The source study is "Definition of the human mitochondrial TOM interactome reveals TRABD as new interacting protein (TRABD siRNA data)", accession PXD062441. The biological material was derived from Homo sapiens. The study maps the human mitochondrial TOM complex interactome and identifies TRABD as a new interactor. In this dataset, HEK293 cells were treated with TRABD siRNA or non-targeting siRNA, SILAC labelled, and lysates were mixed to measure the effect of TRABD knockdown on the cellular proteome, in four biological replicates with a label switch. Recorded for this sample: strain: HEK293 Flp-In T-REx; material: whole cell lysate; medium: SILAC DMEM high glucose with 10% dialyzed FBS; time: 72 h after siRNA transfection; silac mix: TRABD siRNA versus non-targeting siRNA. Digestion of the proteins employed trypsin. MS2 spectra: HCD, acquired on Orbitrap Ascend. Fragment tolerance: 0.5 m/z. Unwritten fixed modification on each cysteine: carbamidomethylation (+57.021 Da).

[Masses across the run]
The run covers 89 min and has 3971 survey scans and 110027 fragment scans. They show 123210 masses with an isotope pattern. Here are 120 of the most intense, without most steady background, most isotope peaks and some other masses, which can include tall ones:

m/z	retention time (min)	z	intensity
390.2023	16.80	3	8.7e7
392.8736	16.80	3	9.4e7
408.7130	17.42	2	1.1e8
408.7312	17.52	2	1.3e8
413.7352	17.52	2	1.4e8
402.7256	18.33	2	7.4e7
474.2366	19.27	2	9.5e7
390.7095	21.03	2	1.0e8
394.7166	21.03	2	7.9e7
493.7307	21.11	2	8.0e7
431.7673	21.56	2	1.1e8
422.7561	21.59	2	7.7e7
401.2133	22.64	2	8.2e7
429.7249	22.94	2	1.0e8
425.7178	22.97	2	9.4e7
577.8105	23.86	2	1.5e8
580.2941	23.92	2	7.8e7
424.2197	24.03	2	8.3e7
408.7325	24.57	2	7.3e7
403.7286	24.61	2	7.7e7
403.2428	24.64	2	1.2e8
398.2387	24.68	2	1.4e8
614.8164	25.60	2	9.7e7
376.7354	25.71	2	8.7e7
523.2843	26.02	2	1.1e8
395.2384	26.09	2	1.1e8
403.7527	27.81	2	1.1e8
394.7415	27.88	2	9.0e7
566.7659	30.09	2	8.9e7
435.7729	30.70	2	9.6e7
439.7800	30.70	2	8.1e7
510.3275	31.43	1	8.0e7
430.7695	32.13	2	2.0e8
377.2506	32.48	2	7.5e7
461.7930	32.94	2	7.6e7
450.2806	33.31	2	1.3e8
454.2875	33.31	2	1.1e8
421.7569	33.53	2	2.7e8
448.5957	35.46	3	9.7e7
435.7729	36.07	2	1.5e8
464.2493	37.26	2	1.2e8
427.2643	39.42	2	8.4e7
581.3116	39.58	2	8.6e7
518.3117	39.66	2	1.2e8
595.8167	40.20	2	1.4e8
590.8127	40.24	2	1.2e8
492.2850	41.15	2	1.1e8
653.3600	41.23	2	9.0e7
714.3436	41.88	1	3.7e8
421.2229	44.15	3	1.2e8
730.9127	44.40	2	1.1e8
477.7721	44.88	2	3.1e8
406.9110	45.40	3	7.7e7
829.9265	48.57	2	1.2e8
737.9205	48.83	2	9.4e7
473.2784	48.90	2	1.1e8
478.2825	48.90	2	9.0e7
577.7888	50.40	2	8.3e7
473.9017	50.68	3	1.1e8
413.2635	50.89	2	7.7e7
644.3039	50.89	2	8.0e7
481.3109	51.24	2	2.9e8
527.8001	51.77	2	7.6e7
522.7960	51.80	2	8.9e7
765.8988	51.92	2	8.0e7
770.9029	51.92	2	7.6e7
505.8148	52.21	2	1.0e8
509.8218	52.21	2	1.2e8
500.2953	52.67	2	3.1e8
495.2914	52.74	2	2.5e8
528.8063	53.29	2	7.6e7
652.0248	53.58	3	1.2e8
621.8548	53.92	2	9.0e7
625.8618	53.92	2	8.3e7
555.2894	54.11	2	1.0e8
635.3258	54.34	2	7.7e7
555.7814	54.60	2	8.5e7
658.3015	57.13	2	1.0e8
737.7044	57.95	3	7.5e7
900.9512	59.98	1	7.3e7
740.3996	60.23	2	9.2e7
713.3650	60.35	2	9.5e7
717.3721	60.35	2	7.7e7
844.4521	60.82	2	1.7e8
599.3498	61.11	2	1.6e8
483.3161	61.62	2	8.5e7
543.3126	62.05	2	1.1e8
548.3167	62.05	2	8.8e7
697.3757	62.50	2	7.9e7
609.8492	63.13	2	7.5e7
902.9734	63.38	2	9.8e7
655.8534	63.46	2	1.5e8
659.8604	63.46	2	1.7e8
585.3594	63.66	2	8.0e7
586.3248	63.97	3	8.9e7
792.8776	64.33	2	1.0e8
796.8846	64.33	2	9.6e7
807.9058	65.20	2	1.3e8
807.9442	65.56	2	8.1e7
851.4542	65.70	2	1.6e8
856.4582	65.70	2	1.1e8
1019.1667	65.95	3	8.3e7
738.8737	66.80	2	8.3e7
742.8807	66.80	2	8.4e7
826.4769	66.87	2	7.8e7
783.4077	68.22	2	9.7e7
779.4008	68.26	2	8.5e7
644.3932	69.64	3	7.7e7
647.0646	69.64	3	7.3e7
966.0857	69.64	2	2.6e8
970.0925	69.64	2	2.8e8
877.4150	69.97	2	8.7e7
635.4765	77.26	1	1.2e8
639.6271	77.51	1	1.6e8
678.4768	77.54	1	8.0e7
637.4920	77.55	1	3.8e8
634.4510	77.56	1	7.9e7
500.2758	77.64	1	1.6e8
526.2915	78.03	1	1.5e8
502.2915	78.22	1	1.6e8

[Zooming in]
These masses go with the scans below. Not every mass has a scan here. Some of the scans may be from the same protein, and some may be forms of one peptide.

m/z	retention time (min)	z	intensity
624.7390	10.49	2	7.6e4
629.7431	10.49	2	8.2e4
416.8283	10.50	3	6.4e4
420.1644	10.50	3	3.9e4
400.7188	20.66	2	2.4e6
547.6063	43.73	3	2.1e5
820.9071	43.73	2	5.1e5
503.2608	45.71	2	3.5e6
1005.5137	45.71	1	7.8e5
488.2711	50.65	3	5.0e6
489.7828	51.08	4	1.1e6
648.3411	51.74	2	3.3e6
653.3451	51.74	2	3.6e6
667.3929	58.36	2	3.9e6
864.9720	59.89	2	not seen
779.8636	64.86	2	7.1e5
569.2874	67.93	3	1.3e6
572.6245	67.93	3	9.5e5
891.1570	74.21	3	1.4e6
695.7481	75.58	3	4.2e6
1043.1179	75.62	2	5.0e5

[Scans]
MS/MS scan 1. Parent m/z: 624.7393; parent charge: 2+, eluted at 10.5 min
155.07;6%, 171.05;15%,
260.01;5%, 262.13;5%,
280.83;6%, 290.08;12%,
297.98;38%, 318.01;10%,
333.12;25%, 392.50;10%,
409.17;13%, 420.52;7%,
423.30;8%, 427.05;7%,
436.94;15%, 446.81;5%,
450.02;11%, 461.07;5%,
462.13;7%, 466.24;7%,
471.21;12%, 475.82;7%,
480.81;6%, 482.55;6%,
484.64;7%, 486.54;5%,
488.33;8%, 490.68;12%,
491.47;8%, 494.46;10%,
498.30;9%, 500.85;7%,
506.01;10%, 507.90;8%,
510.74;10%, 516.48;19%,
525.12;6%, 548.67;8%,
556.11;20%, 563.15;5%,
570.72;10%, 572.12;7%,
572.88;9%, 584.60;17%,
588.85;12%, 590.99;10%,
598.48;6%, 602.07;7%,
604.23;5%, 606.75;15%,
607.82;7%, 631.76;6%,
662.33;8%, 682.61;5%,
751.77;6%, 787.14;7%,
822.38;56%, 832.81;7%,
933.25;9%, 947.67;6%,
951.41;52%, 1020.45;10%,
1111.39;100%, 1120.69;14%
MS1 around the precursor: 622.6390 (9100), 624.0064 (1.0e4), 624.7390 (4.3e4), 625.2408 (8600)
Peak labels: 297.98 [b2], 333.12 [y3], 409.17 [b3-H2O], 427.05 [b3], 462.13 [y4], 556.11 [y9++], 662.33 [y6], 787.14 [b6], 822.38 [y7], 933.25 [y8-H2O], 951.41 [y8], 1111.39 [y9]
Peptide call: HCECAEEGTR, firm, 99%
Source protein: Cullin-associated NEDD8-dissociated protein 1 (CAND1, Q86VP6)

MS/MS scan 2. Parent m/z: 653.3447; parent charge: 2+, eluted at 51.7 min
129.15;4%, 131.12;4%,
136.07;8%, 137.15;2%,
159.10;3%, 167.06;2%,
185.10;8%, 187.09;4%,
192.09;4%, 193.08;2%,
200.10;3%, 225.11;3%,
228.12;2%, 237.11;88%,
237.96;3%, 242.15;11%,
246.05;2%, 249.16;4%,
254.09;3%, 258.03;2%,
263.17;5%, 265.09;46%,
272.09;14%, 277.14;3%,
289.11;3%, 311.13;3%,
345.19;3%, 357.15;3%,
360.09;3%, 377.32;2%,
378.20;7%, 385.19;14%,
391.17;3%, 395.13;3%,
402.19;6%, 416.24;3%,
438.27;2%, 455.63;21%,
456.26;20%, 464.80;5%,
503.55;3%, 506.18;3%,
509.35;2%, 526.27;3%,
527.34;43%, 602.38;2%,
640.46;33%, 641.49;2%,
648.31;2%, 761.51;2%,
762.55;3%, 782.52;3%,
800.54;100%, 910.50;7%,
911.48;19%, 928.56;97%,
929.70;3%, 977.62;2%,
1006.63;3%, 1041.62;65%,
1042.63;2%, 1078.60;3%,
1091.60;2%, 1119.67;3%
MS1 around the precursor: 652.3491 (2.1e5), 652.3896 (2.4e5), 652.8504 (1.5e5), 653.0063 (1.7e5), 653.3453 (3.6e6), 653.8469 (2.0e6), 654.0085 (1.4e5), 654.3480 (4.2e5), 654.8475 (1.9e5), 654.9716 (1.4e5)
Peak labels: 136.07 [imm(Y)], 167.06 [y1-H2O], 185.10 [y1], 237.11 [a2], 254.09 [y2-H2O], 265.09 [b2], 272.09 [y2], 378.20 [b3], 385.19 [y3], 438.27 [y4-H2O], 455.63 [y8-H2O++], 456.26 [y4], 464.80 [y8++], 506.18 [b4], 509.35 [y5-H2O], 527.34 [y5], 640.46 [y6], 641.49 [y6 M+1], 648.31 [b5-H2O], 800.54 [y7], 910.50 [y8-H2O], 911.48 [y8-NH3], 928.56 [y8], 929.70 [y8 M+1], 1041.62 [y9], 1042.63 [y9 M+1]
Peptide call: TYIQCIAAISR[Label:13C(6)15N(4)], firm, 99%
Source protein: Cullin-associated NEDD8-dissociated protein 1 (CAND1, Q86VP6)

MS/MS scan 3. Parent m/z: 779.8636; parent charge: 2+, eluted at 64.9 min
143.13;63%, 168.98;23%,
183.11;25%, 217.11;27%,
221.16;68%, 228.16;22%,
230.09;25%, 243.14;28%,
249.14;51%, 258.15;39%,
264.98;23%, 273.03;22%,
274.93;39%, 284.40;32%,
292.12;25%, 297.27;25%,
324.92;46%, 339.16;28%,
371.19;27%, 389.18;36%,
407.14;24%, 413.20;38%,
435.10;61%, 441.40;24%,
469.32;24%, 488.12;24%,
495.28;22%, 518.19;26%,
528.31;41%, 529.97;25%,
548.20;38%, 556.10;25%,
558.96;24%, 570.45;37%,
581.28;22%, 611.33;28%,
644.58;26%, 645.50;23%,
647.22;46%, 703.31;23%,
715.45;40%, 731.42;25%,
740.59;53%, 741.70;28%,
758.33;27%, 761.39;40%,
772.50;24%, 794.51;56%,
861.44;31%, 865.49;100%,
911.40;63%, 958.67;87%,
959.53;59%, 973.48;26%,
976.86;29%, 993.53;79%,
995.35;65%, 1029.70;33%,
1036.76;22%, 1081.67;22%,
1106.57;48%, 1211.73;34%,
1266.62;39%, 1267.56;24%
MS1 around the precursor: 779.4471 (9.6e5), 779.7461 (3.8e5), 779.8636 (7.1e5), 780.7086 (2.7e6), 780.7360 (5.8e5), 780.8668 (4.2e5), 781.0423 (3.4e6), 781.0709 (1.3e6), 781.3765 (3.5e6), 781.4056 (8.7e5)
Peak labels: 284.40 [y2], 413.20 [y3-H2O], 435.10 [b3-H2O], 518.19 [y4], 548.20 [b4-H2O], 647.22 [y5], 715.45 [y11++], 794.51 [y6], 865.49 [y7], 993.53 [y8], 1106.57 [y9], 1266.62 [y10], 1267.56 [y10 M+1]
Peptide call: EYCIQAFESFVR[Label:13C(6)15N(4)], firm, 99%
Source protein: Cullin-associated NEDD8-dissociated protein 1 (CAND1, Q86VP6)

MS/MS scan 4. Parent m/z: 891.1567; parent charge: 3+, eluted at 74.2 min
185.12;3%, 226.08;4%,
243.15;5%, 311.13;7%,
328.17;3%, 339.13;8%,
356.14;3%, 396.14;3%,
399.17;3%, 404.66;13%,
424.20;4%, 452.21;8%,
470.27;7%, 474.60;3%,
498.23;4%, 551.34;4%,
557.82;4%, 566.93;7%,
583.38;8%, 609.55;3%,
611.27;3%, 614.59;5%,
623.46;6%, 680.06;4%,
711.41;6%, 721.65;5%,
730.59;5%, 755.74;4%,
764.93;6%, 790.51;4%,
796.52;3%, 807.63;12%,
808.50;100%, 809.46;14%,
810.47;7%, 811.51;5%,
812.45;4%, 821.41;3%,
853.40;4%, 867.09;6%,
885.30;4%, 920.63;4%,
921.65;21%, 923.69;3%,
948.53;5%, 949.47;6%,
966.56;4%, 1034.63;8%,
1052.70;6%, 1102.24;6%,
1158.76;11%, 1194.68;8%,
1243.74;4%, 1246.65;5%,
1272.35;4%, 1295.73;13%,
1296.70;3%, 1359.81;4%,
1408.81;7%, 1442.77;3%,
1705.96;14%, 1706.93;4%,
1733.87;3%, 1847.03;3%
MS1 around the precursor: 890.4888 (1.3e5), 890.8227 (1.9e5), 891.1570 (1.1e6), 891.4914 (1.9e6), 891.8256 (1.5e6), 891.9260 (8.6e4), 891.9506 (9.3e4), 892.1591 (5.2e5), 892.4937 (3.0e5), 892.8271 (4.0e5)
Peak labels: 185.12 [y1], 226.08 [b3-NH3], 243.15 [b3], 339.13 [b4-NH3], 404.66 [y7++], 452.21 [b5-NH3 or y4-H2O], 470.27 [y4], 551.34 [b6-NH3], 583.38 [y5], 623.46 [b12-H2O++], 680.06 [b13-H2O++], 711.41 [y6], 730.59 [b14-H2O++], 790.51 [y7-H2O], 808.50 [y7], 809.46 [y7 M+1], 867.09 [b16-H2O++], 921.65 [y8], 923.69 [b17-H2O++], 948.53 [b9-H2O], 949.47 [b9-NH3], 966.56 [b9], 1034.63 [y9], 1052.70 [y18++], 1158.76 [y20++], 1194.68 [y10], 1243.74 [y22++], 1246.65 [b12-NH3], 1272.35 [y23++], 1295.73 [y11], 1296.70 [y11 M+1], 1359.81 [b13-NH3], 1408.81 [y12], 1705.96 [y15], 1706.93 [y15 M+1], 1847.03 [b17-NH3]
Peptide call: QGGLLVNFHPSILTCLLPQLTSPR[Label:13C(6)15N(4)], firm, 99%
Source protein: Cullin-associated NEDD8-dissociated protein 1 (CAND1, Q86VP6)

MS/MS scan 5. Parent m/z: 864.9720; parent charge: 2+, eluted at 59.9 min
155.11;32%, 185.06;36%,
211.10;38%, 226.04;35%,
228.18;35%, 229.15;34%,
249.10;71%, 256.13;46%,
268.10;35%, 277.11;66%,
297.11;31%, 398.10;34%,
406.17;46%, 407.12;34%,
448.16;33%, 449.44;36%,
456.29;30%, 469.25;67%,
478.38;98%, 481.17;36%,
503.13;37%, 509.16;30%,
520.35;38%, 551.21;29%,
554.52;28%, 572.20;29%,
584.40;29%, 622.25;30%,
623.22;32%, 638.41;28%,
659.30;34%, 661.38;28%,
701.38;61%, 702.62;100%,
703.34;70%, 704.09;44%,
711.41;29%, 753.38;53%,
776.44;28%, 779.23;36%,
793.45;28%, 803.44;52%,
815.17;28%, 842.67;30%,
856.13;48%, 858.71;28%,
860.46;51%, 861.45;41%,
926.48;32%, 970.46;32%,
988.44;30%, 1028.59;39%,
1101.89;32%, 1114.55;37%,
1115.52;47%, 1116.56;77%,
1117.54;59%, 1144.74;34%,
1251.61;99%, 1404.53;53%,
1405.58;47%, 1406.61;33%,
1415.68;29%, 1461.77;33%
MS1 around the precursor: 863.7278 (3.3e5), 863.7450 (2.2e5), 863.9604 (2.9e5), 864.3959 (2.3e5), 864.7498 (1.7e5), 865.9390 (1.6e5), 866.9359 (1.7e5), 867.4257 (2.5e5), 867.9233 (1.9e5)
Peak labels: 155.11 [y1], 249.10 [b2], 268.10 [y2], 478.38 [y4], 701.38 [b6], 803.44 [y7], 856.13 [precursor-H2O++], 926.48 [b8], 1028.59 [y9], 1251.61 [b11], 1461.77 [b13]
Peptide call: FTISDHPQPIDPLLK[Label:13C(6)15N(2)], firm, 99%
Source protein: Cullin-associated NEDD8-dissociated protein 1 (CAND1, Q86VP6)

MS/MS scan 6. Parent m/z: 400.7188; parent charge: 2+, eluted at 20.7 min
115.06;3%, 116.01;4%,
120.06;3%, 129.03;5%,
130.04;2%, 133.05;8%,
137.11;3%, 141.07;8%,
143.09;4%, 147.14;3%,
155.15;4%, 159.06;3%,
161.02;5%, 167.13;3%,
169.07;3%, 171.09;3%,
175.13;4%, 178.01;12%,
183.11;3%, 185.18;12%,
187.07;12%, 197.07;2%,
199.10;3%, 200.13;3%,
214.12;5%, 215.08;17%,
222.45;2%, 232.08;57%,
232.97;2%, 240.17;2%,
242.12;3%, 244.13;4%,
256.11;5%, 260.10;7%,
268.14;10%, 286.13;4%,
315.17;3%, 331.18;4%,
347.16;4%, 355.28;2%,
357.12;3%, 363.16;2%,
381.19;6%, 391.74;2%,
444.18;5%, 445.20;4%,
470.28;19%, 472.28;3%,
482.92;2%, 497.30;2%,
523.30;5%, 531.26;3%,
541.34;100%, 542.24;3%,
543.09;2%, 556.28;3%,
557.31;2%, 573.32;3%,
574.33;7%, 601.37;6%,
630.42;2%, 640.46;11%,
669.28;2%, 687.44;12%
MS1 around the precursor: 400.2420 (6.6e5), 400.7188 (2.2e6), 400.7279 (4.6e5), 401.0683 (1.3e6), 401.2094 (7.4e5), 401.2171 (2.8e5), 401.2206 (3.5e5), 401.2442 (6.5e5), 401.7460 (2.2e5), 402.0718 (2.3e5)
Peak labels: 133.05 [a1], 167.13 [y1-H2O], 185.18 [y1], 232.08 [a2], 242.12 [b2-H2O], 260.10 [b2], 268.14 [y2-H2O], 286.13 [y2], 331.18 [b3], 470.28 [y4], 497.30 [b5-H2O], 523.30 [y5-H2O], 541.34 [y5], 542.24 [y5 M+1], 640.46 [y6]
Peptide call: CVAALTR[Label:13C(6)15N(4)], firm, 99%
Source protein: Cullin-associated NEDD8-dissociated protein 1 (CAND1, Q86VP6)

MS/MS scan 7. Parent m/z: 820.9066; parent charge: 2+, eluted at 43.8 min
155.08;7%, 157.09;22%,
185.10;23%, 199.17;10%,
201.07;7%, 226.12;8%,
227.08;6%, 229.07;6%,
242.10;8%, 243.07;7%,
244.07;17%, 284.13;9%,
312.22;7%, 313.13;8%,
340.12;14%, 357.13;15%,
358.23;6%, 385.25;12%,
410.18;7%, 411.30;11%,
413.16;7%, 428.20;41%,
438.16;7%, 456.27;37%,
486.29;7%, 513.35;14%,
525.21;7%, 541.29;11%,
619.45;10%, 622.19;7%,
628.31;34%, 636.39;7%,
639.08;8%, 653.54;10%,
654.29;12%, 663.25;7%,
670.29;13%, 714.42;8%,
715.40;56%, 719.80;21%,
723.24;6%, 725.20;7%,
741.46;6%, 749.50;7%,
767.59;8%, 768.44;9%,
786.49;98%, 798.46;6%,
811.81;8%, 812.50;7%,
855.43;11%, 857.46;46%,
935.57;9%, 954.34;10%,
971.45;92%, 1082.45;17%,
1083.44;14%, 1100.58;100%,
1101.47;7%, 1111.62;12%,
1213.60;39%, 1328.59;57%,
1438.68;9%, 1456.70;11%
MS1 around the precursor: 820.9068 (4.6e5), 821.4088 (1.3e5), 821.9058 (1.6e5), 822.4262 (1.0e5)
Peak labels: 157.09 [a2], 185.10 [y1 or b2], 284.13 [y2], 313.13 [b3], 385.25 [y3], 410.18 [b4-H2O], 411.30 [b4-NH3], 428.20 [b4], 456.27 [y4], 486.29 [y10++], 513.35 [a5], 541.29 [b5], 628.31 [y6], 670.29 [b6], 715.40 [y7], 719.80 [y14-H2O++], 768.44 [y8-H2O], 786.49 [y8], 811.81 [precursor-H2O++], 855.43 [b8], 857.46 [y9], 971.45 [y10], 1082.45 [y11-H2O], 1100.58 [y11], 1101.47 [y11 M+1], 1213.60 [y12], 1328.59 [y13], 1438.68 [b15-H2O or y14-H2O], 1456.70 [y14 or b15]
Peptide call: ALQDLENAASGDATVR[Label:13C(6)15N(4)], firm, 99%
Source protein: Regulation of nuclear pre-mRNA domain-containing protein 1B (RPRD1B, Q9NQG5)

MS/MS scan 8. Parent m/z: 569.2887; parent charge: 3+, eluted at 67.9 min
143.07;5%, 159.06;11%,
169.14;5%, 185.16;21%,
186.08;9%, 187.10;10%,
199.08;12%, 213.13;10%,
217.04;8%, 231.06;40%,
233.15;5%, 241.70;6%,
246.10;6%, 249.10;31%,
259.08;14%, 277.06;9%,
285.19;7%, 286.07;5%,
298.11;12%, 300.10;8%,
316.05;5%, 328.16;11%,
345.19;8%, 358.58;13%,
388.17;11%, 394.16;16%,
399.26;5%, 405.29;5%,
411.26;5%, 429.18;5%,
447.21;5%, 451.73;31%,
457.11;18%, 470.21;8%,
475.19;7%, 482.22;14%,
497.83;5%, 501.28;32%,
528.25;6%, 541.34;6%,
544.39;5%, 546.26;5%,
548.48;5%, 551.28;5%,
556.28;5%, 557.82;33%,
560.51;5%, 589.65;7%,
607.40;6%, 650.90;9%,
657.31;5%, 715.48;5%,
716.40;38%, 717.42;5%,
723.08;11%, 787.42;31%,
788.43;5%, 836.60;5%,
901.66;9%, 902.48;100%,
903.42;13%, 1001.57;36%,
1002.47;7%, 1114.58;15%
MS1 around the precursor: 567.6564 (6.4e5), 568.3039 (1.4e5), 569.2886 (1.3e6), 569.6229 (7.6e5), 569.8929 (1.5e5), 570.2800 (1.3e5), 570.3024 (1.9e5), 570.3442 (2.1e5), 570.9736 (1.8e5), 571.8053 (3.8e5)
Peak labels: 241.70 [y4++], 246.10 [y2], 249.10 [a2], 259.08 [b2-H2O], 277.06 [b2], 285.19 [y5++], 328.16 [y3-NH3], 345.19 [y3], 388.17 [b3-H2O], 451.73 [y8++], 475.19 [b4-H2O], 482.22 [y4], 501.28 [y9++], 551.28 [y5-H2O], 557.82 [y10++], 607.40 [y11++], 650.90 [y12++], 715.48 [y13++], 716.40 [y6], 717.42 [y6 M+1], 787.42 [y7], 788.43 [y7 M+1], 902.48 [y8], 903.42 [y8 M+1], 1001.57 [y9], 1002.47 [y9 M+1], 1114.58 [y10]
Peptide call: EFESVLVDAFSHVAR, firm, 99%
Source protein: Regulation of nuclear pre-mRNA domain-containing protein 1B (RPRD1B, Q9NQG5)

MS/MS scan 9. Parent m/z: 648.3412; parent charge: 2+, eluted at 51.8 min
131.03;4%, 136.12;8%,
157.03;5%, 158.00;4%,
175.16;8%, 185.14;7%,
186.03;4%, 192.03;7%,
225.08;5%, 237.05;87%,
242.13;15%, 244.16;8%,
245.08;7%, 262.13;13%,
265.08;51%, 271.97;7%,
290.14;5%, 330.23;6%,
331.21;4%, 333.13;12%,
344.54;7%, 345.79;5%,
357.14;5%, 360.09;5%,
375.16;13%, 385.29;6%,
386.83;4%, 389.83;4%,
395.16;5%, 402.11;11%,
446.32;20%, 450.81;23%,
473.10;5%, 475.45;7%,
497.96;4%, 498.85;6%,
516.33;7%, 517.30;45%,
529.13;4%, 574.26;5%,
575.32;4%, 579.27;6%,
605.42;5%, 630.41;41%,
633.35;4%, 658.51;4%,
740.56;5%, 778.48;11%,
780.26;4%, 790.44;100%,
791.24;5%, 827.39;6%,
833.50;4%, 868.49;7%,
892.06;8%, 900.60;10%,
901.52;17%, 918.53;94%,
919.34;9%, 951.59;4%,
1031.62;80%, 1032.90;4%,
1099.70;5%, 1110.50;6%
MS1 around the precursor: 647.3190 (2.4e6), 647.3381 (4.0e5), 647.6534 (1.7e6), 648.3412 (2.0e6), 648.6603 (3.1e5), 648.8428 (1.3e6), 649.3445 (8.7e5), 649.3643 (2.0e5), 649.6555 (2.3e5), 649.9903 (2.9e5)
Relative to scan 2, the neutral mass is about 10.01 Da lighter. Recurring here: scan 2's b2. Shifted by that mass: scan 2's y1 to 175.16, y2 to 262.13, y3 to 375.16, y4 to 446.32, y5 to 517.30.
Peak labels: 136.12 [imm(Y)], 157.03 [y1-H2O], 175.16 [y1], 237.05 [a2], 244.16 [y2-H2O], 262.13 [y2], 265.08 [b2], 375.16 [y3], 446.32 [y4], 450.81 [y8-H2O++], 516.33 [y9++], 517.30 [y5], 630.41 [y6], 790.44 [y7], 833.50 [b7-NH3], 901.52 [y8-NH3], 918.53 [y8], 919.34 [y8 M+1], 1031.62 [y9]
Peptide call: TYIQCIAAISR, firm, 99%
Source protein: Cullin-associated NEDD8-dissociated protein 1 (CAND1, Q86VP6)

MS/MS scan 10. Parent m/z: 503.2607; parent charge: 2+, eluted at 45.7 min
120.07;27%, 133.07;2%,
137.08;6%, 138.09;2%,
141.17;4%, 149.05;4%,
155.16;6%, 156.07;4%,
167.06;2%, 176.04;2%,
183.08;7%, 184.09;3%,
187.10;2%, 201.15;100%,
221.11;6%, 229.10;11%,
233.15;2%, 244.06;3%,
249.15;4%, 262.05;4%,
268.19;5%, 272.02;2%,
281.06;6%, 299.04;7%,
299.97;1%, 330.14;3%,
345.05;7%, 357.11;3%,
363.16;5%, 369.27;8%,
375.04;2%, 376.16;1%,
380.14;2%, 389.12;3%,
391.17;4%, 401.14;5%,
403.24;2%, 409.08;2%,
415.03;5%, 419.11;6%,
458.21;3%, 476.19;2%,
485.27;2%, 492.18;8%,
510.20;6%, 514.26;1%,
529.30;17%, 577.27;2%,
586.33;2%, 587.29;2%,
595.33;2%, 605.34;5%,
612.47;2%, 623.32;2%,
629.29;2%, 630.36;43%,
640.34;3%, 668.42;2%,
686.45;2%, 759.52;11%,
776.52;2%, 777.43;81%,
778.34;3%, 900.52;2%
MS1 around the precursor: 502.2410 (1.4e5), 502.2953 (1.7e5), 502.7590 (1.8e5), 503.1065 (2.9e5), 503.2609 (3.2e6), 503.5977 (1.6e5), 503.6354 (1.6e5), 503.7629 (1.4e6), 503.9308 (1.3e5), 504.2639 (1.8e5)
Peak labels: 120.07 [imm(F)], 137.08 [y1-H2O], 155.16 [y1], 201.15 [a2], 229.10 [b2], 268.19 [y2], 369.27 [y3], 529.30 [y4], 630.36 [y5], 759.52 [y6-H2O], 777.43 [y6], 778.34 [y6 M+1]
Peptide call: DLFTCTIK[Label:13C(6)15N(2)], firm, 99%
Source protein: Cullin-associated NEDD8-dissociated protein 1 (CAND1, Q86VP6)

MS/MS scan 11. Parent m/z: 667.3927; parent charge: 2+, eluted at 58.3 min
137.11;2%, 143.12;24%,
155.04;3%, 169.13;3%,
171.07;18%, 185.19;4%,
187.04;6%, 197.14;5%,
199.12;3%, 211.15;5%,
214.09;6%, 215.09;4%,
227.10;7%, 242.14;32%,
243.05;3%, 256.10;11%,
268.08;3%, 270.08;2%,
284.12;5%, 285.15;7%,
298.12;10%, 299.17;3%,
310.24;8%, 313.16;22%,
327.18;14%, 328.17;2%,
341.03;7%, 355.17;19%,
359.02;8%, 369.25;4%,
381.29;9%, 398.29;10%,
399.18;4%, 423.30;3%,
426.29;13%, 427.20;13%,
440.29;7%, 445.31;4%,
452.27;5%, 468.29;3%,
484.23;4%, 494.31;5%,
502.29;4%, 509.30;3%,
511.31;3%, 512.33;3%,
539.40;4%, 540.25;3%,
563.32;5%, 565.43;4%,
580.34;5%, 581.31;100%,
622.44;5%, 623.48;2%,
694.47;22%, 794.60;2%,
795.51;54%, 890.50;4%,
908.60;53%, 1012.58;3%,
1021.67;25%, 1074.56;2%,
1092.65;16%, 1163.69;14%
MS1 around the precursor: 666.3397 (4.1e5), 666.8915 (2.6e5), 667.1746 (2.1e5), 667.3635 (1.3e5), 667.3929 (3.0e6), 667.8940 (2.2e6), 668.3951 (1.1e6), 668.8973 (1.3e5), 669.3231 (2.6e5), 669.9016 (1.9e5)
Peak labels: 137.11 [y1-H2O], 143.12 [a2], 155.04 [y1], 171.07 [b2], 214.09 [a3], 242.14 [b3], 284.12 [y2], 285.15 [a4], 313.16 [b4], 355.17 [y3], 398.29 [a5 or y7++], 426.29 [b5], 484.23 [y4], 539.40 [b6], 563.32 [y5-H2O], 581.31 [y5], 622.44 [b7-H2O], 623.48 [b7-H2O M+1], 694.47 [y6], 795.51 [y7], 890.50 [y8-H2O], 908.60 [y8], 1021.67 [y9], 1074.56 [y10-H2O], 1092.65 [y10], 1163.69 [y11]
Peptide call: AVAALLTIPEAEK[Label:13C(6)15N(2)], firm, 99%
Source protein: Cullin-associated NEDD8-dissociated protein 1 (CAND1, Q86VP6)

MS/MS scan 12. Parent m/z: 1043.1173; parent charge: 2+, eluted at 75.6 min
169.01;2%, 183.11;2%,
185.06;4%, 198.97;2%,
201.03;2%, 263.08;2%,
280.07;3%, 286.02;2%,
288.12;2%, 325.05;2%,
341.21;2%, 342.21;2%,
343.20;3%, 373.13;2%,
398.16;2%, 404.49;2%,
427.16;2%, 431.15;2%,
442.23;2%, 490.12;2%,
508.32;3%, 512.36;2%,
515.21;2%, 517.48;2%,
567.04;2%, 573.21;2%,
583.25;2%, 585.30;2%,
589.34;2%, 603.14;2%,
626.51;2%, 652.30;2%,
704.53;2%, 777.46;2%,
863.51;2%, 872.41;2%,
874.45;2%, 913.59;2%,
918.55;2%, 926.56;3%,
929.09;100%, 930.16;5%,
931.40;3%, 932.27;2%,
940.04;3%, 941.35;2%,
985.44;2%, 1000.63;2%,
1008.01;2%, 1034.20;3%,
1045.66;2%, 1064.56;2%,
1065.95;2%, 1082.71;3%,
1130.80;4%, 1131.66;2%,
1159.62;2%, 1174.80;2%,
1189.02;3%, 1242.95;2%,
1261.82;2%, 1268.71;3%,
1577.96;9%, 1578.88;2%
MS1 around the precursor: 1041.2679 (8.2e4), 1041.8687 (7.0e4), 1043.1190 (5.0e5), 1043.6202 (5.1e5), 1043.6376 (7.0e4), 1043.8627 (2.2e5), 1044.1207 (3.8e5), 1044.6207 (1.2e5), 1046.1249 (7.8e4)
Peak labels: 185.06 [y1], 201.03 [a2], 508.32 [b4], 863.51 [y16-H2O++], 926.56 [y8], 929.09 [y17++], 1034.20 [precursor-H2O++], 1064.56 [y10-H2O], 1082.71 [y10], 1159.62 [b11], 1268.71 [y12], 1577.96 [y15], 1578.88 [y15 M+1]
Peptide call: IDLR[Label:13C(6)15N(4)]PVLGEGVPILASFLR[Label:13C(6)15N(4)], firm, 99%
Source protein: Cullin-associated NEDD8-dissociated protein 1 (CAND1, Q86VP6)

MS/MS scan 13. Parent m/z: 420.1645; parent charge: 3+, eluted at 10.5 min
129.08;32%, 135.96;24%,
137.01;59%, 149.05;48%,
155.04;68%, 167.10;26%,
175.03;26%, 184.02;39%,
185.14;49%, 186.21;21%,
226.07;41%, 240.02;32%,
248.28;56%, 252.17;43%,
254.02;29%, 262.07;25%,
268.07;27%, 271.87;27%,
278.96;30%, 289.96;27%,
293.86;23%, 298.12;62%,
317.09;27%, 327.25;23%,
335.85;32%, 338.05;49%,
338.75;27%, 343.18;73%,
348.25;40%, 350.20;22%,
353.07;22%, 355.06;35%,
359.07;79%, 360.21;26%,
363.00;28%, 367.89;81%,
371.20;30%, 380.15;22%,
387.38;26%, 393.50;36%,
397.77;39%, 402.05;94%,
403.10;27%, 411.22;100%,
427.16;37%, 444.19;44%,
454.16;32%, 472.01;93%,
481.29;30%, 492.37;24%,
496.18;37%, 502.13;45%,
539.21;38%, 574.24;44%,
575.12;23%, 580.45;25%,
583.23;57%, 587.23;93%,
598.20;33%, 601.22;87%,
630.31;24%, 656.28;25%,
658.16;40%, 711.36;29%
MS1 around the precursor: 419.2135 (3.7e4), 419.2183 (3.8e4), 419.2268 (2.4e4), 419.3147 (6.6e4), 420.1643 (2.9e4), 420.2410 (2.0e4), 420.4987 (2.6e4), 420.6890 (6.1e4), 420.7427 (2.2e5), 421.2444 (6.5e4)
Relative to scan 1, the neutral mass is about 10.01 Da heavier. Shared peaks include that scan's b2 and b3. Moved by the same mass: that scan's y3 to 343.18.
Peak labels: 167.10 [y1-H2O], 185.14 [y1], 298.12 [b2], 343.18 [y3], 427.16 [b3], 481.29 [y8++], 587.23 [b4], 601.22 [y5], 658.16 [b5]
Peptide call: HCECAEEGTR[Label:13C(6)15N(4)], firm, 99%
Source protein: Cullin-associated NEDD8-dissociated protein 1 (CAND1, Q86VP6)

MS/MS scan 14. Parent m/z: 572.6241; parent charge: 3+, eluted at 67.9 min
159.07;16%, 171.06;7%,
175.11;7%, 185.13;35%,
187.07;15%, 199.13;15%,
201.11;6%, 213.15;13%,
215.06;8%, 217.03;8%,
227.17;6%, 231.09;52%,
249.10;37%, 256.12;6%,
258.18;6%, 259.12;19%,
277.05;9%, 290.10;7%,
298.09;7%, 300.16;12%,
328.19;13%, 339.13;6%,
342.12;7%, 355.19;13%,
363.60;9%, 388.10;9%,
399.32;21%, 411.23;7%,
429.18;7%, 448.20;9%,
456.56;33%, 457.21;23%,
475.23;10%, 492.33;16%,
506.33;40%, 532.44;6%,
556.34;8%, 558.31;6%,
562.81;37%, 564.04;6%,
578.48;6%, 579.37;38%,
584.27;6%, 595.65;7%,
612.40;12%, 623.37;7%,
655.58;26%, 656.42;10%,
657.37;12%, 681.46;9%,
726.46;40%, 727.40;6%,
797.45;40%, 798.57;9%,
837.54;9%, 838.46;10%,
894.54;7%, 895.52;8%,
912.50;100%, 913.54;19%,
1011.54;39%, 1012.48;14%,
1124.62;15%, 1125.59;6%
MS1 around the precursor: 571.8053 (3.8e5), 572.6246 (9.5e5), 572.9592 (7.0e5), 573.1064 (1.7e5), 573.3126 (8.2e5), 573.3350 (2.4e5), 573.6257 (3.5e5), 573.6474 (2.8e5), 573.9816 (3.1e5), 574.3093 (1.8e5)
Against scan 8, this peptide measures about 10.01 Da heavier. Recurring here: that scan's b2. Moved by the same mass, divided by the ion's charge: scan 8's y2 to 256.12, y3 to 355.19, y4 to 492.33, y5++ to 290.10, y6 to 726.46.
Peak labels: 185.13 [y1], 249.10 [a2], 256.12 [y2], 259.12 [b2-H2O], 277.05 [b2], 290.10 [y5++], 355.19 [y3], 388.10 [b3-H2O], 399.32 [y7++], 448.20 [y8-NH3++ or y8-H2O++], 456.56 [y8++], 492.33 [y4], 506.33 [y9++], 562.81 [y10++], 579.37 [y5], 612.40 [y11++], 681.46 [b12++], 726.46 [y6], 727.40 [y6 M+1], 797.45 [y7], 798.57 [y7 M+1], 894.54 [y8-H2O], 912.50 [y8], 913.54 [y8 M+1], 1011.54 [y9], 1012.48 [y9 M+1], 1124.62 [y10], 1125.59 [y10 M+1]
Peptide call: EFESVLVDAFSHVAR[Label:13C(6)15N(4)], firm, 99%
Source protein: Regulation of nuclear pre-mRNA domain-containing protein 1B (RPRD1B, Q9NQG5)

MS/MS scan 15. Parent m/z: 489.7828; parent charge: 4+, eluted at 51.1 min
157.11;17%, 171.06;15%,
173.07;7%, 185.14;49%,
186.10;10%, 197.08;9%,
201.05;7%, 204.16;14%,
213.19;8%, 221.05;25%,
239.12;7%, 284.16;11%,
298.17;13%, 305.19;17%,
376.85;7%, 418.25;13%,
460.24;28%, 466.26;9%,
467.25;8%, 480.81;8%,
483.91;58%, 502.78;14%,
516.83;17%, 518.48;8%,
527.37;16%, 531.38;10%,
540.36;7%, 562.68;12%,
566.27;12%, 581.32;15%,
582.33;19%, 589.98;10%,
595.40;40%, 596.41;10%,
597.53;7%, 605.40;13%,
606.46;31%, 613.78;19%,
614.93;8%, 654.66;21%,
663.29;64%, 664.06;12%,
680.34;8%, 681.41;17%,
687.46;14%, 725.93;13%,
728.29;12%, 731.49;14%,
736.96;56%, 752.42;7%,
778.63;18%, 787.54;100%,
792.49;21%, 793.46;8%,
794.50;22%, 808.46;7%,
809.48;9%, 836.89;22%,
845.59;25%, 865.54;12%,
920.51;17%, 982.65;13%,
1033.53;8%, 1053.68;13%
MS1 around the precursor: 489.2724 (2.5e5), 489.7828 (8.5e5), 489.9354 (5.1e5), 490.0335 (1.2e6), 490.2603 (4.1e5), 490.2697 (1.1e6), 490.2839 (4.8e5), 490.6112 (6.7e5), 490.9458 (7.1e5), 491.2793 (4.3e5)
Peak labels: 171.06 [b2], 185.14 [y1], 284.16 [b3], 298.17 [y2], 466.26 [b5-H2O], 518.48 [y9-H2O++], 527.37 [y9++], 595.40 [y5], 596.41 [y5 M+1], 606.46 [y11++], 613.78 [b12++ or y17-H2O+++], 663.29 [y12++], 681.41 [b13++], 731.49 [y6], 736.96 [y13++], 787.54 [y14++], 836.89 [y15++], 845.59 [y7], 982.65 [y8], 1053.68 [y9]
Peptide call: VALVTFNSAAHNK[Label:13C(6)15N(2)]PSLIR[Label:13C(6)15N(4)], firm, 99%
Source protein: Cullin-associated NEDD8-dissociated protein 1 (CAND1, Q86VP6)

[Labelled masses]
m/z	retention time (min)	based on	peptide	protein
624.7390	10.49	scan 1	HCECAEEGTR	CAND1
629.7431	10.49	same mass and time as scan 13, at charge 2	HCECAEEGTR[Label:13C(6)15N(4)]	CAND1
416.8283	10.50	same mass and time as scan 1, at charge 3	HCECAEEGTR	CAND1
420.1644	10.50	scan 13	HCECAEEGTR[Label:13C(6)15N(4)]	CAND1
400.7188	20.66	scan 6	CVAALTR[Label:13C(6)15N(4)]	CAND1
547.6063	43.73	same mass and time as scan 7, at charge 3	ALQDLENAASGDATVR[Label:13C(6)15N(4)]	RPRD1B
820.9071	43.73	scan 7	ALQDLENAASGDATVR[Label:13C(6)15N(4)]	RPRD1B
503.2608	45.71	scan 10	DLFTCTIK[Label:13C(6)15N(2)]	CAND1
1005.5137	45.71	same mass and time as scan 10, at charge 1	DLFTCTIK[Label:13C(6)15N(2)]	CAND1
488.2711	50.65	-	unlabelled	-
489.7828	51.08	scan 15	VALVTFNSAAHNK[Label:13C(6)15N(2)]PSLIR[Label:13C(6)15N(4)]	CAND1
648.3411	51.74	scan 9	TYIQCIAAISR	CAND1
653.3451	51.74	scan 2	TYIQCIAAISR[Label:13C(6)15N(4)]	CAND1
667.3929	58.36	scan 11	AVAALLTIPEAEK[Label:13C(6)15N(2)]	CAND1
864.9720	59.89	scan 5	FTISDHPQPIDPLLK[Label:13C(6)15N(2)]	CAND1
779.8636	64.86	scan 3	EYCIQAFESFVR[Label:13C(6)15N(4)]	CAND1
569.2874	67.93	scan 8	EFESVLVDAFSHVAR	RPRD1B
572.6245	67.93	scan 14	EFESVLVDAFSHVAR[Label:13C(6)15N(4)]	RPRD1B
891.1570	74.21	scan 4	QGGLLVNFHPSILTCLLPQLTSPR[Label:13C(6)15N(4)]	CAND1
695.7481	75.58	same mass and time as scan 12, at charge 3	IDLR[Label:13C(6)15N(4)]PVLGEGVPILASFLR[Label:13C(6)15N(4)]	CAND1
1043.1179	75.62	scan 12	IDLR[Label:13C(6)15N(4)]PVLGEGVPILASFLR[Label:13C(6)15N(4)]	CAND1

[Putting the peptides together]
- Scans 1, 2, 3, 4, 5, 6, 9, 10, 11, 12, 13 and 15: 10 peptides of Cullin-associated NEDD8-dissociated protein 1 (CAND1, Q86VP6). These scans cover residues 165-188, 233-243, 273-284, 567-574, 642-660, 802-808, 939-948, 991-1005, 1025-1042 and 1179-1191 of its 1230 residues.
- Scans 7, 8 and 14: 2 peptides of Regulation of nuclear pre-mRNA domain-containing protein 1B (RPRD1B, Q9NQG5). These scans cover residues 80-94 and 183-198 of its 326 residues.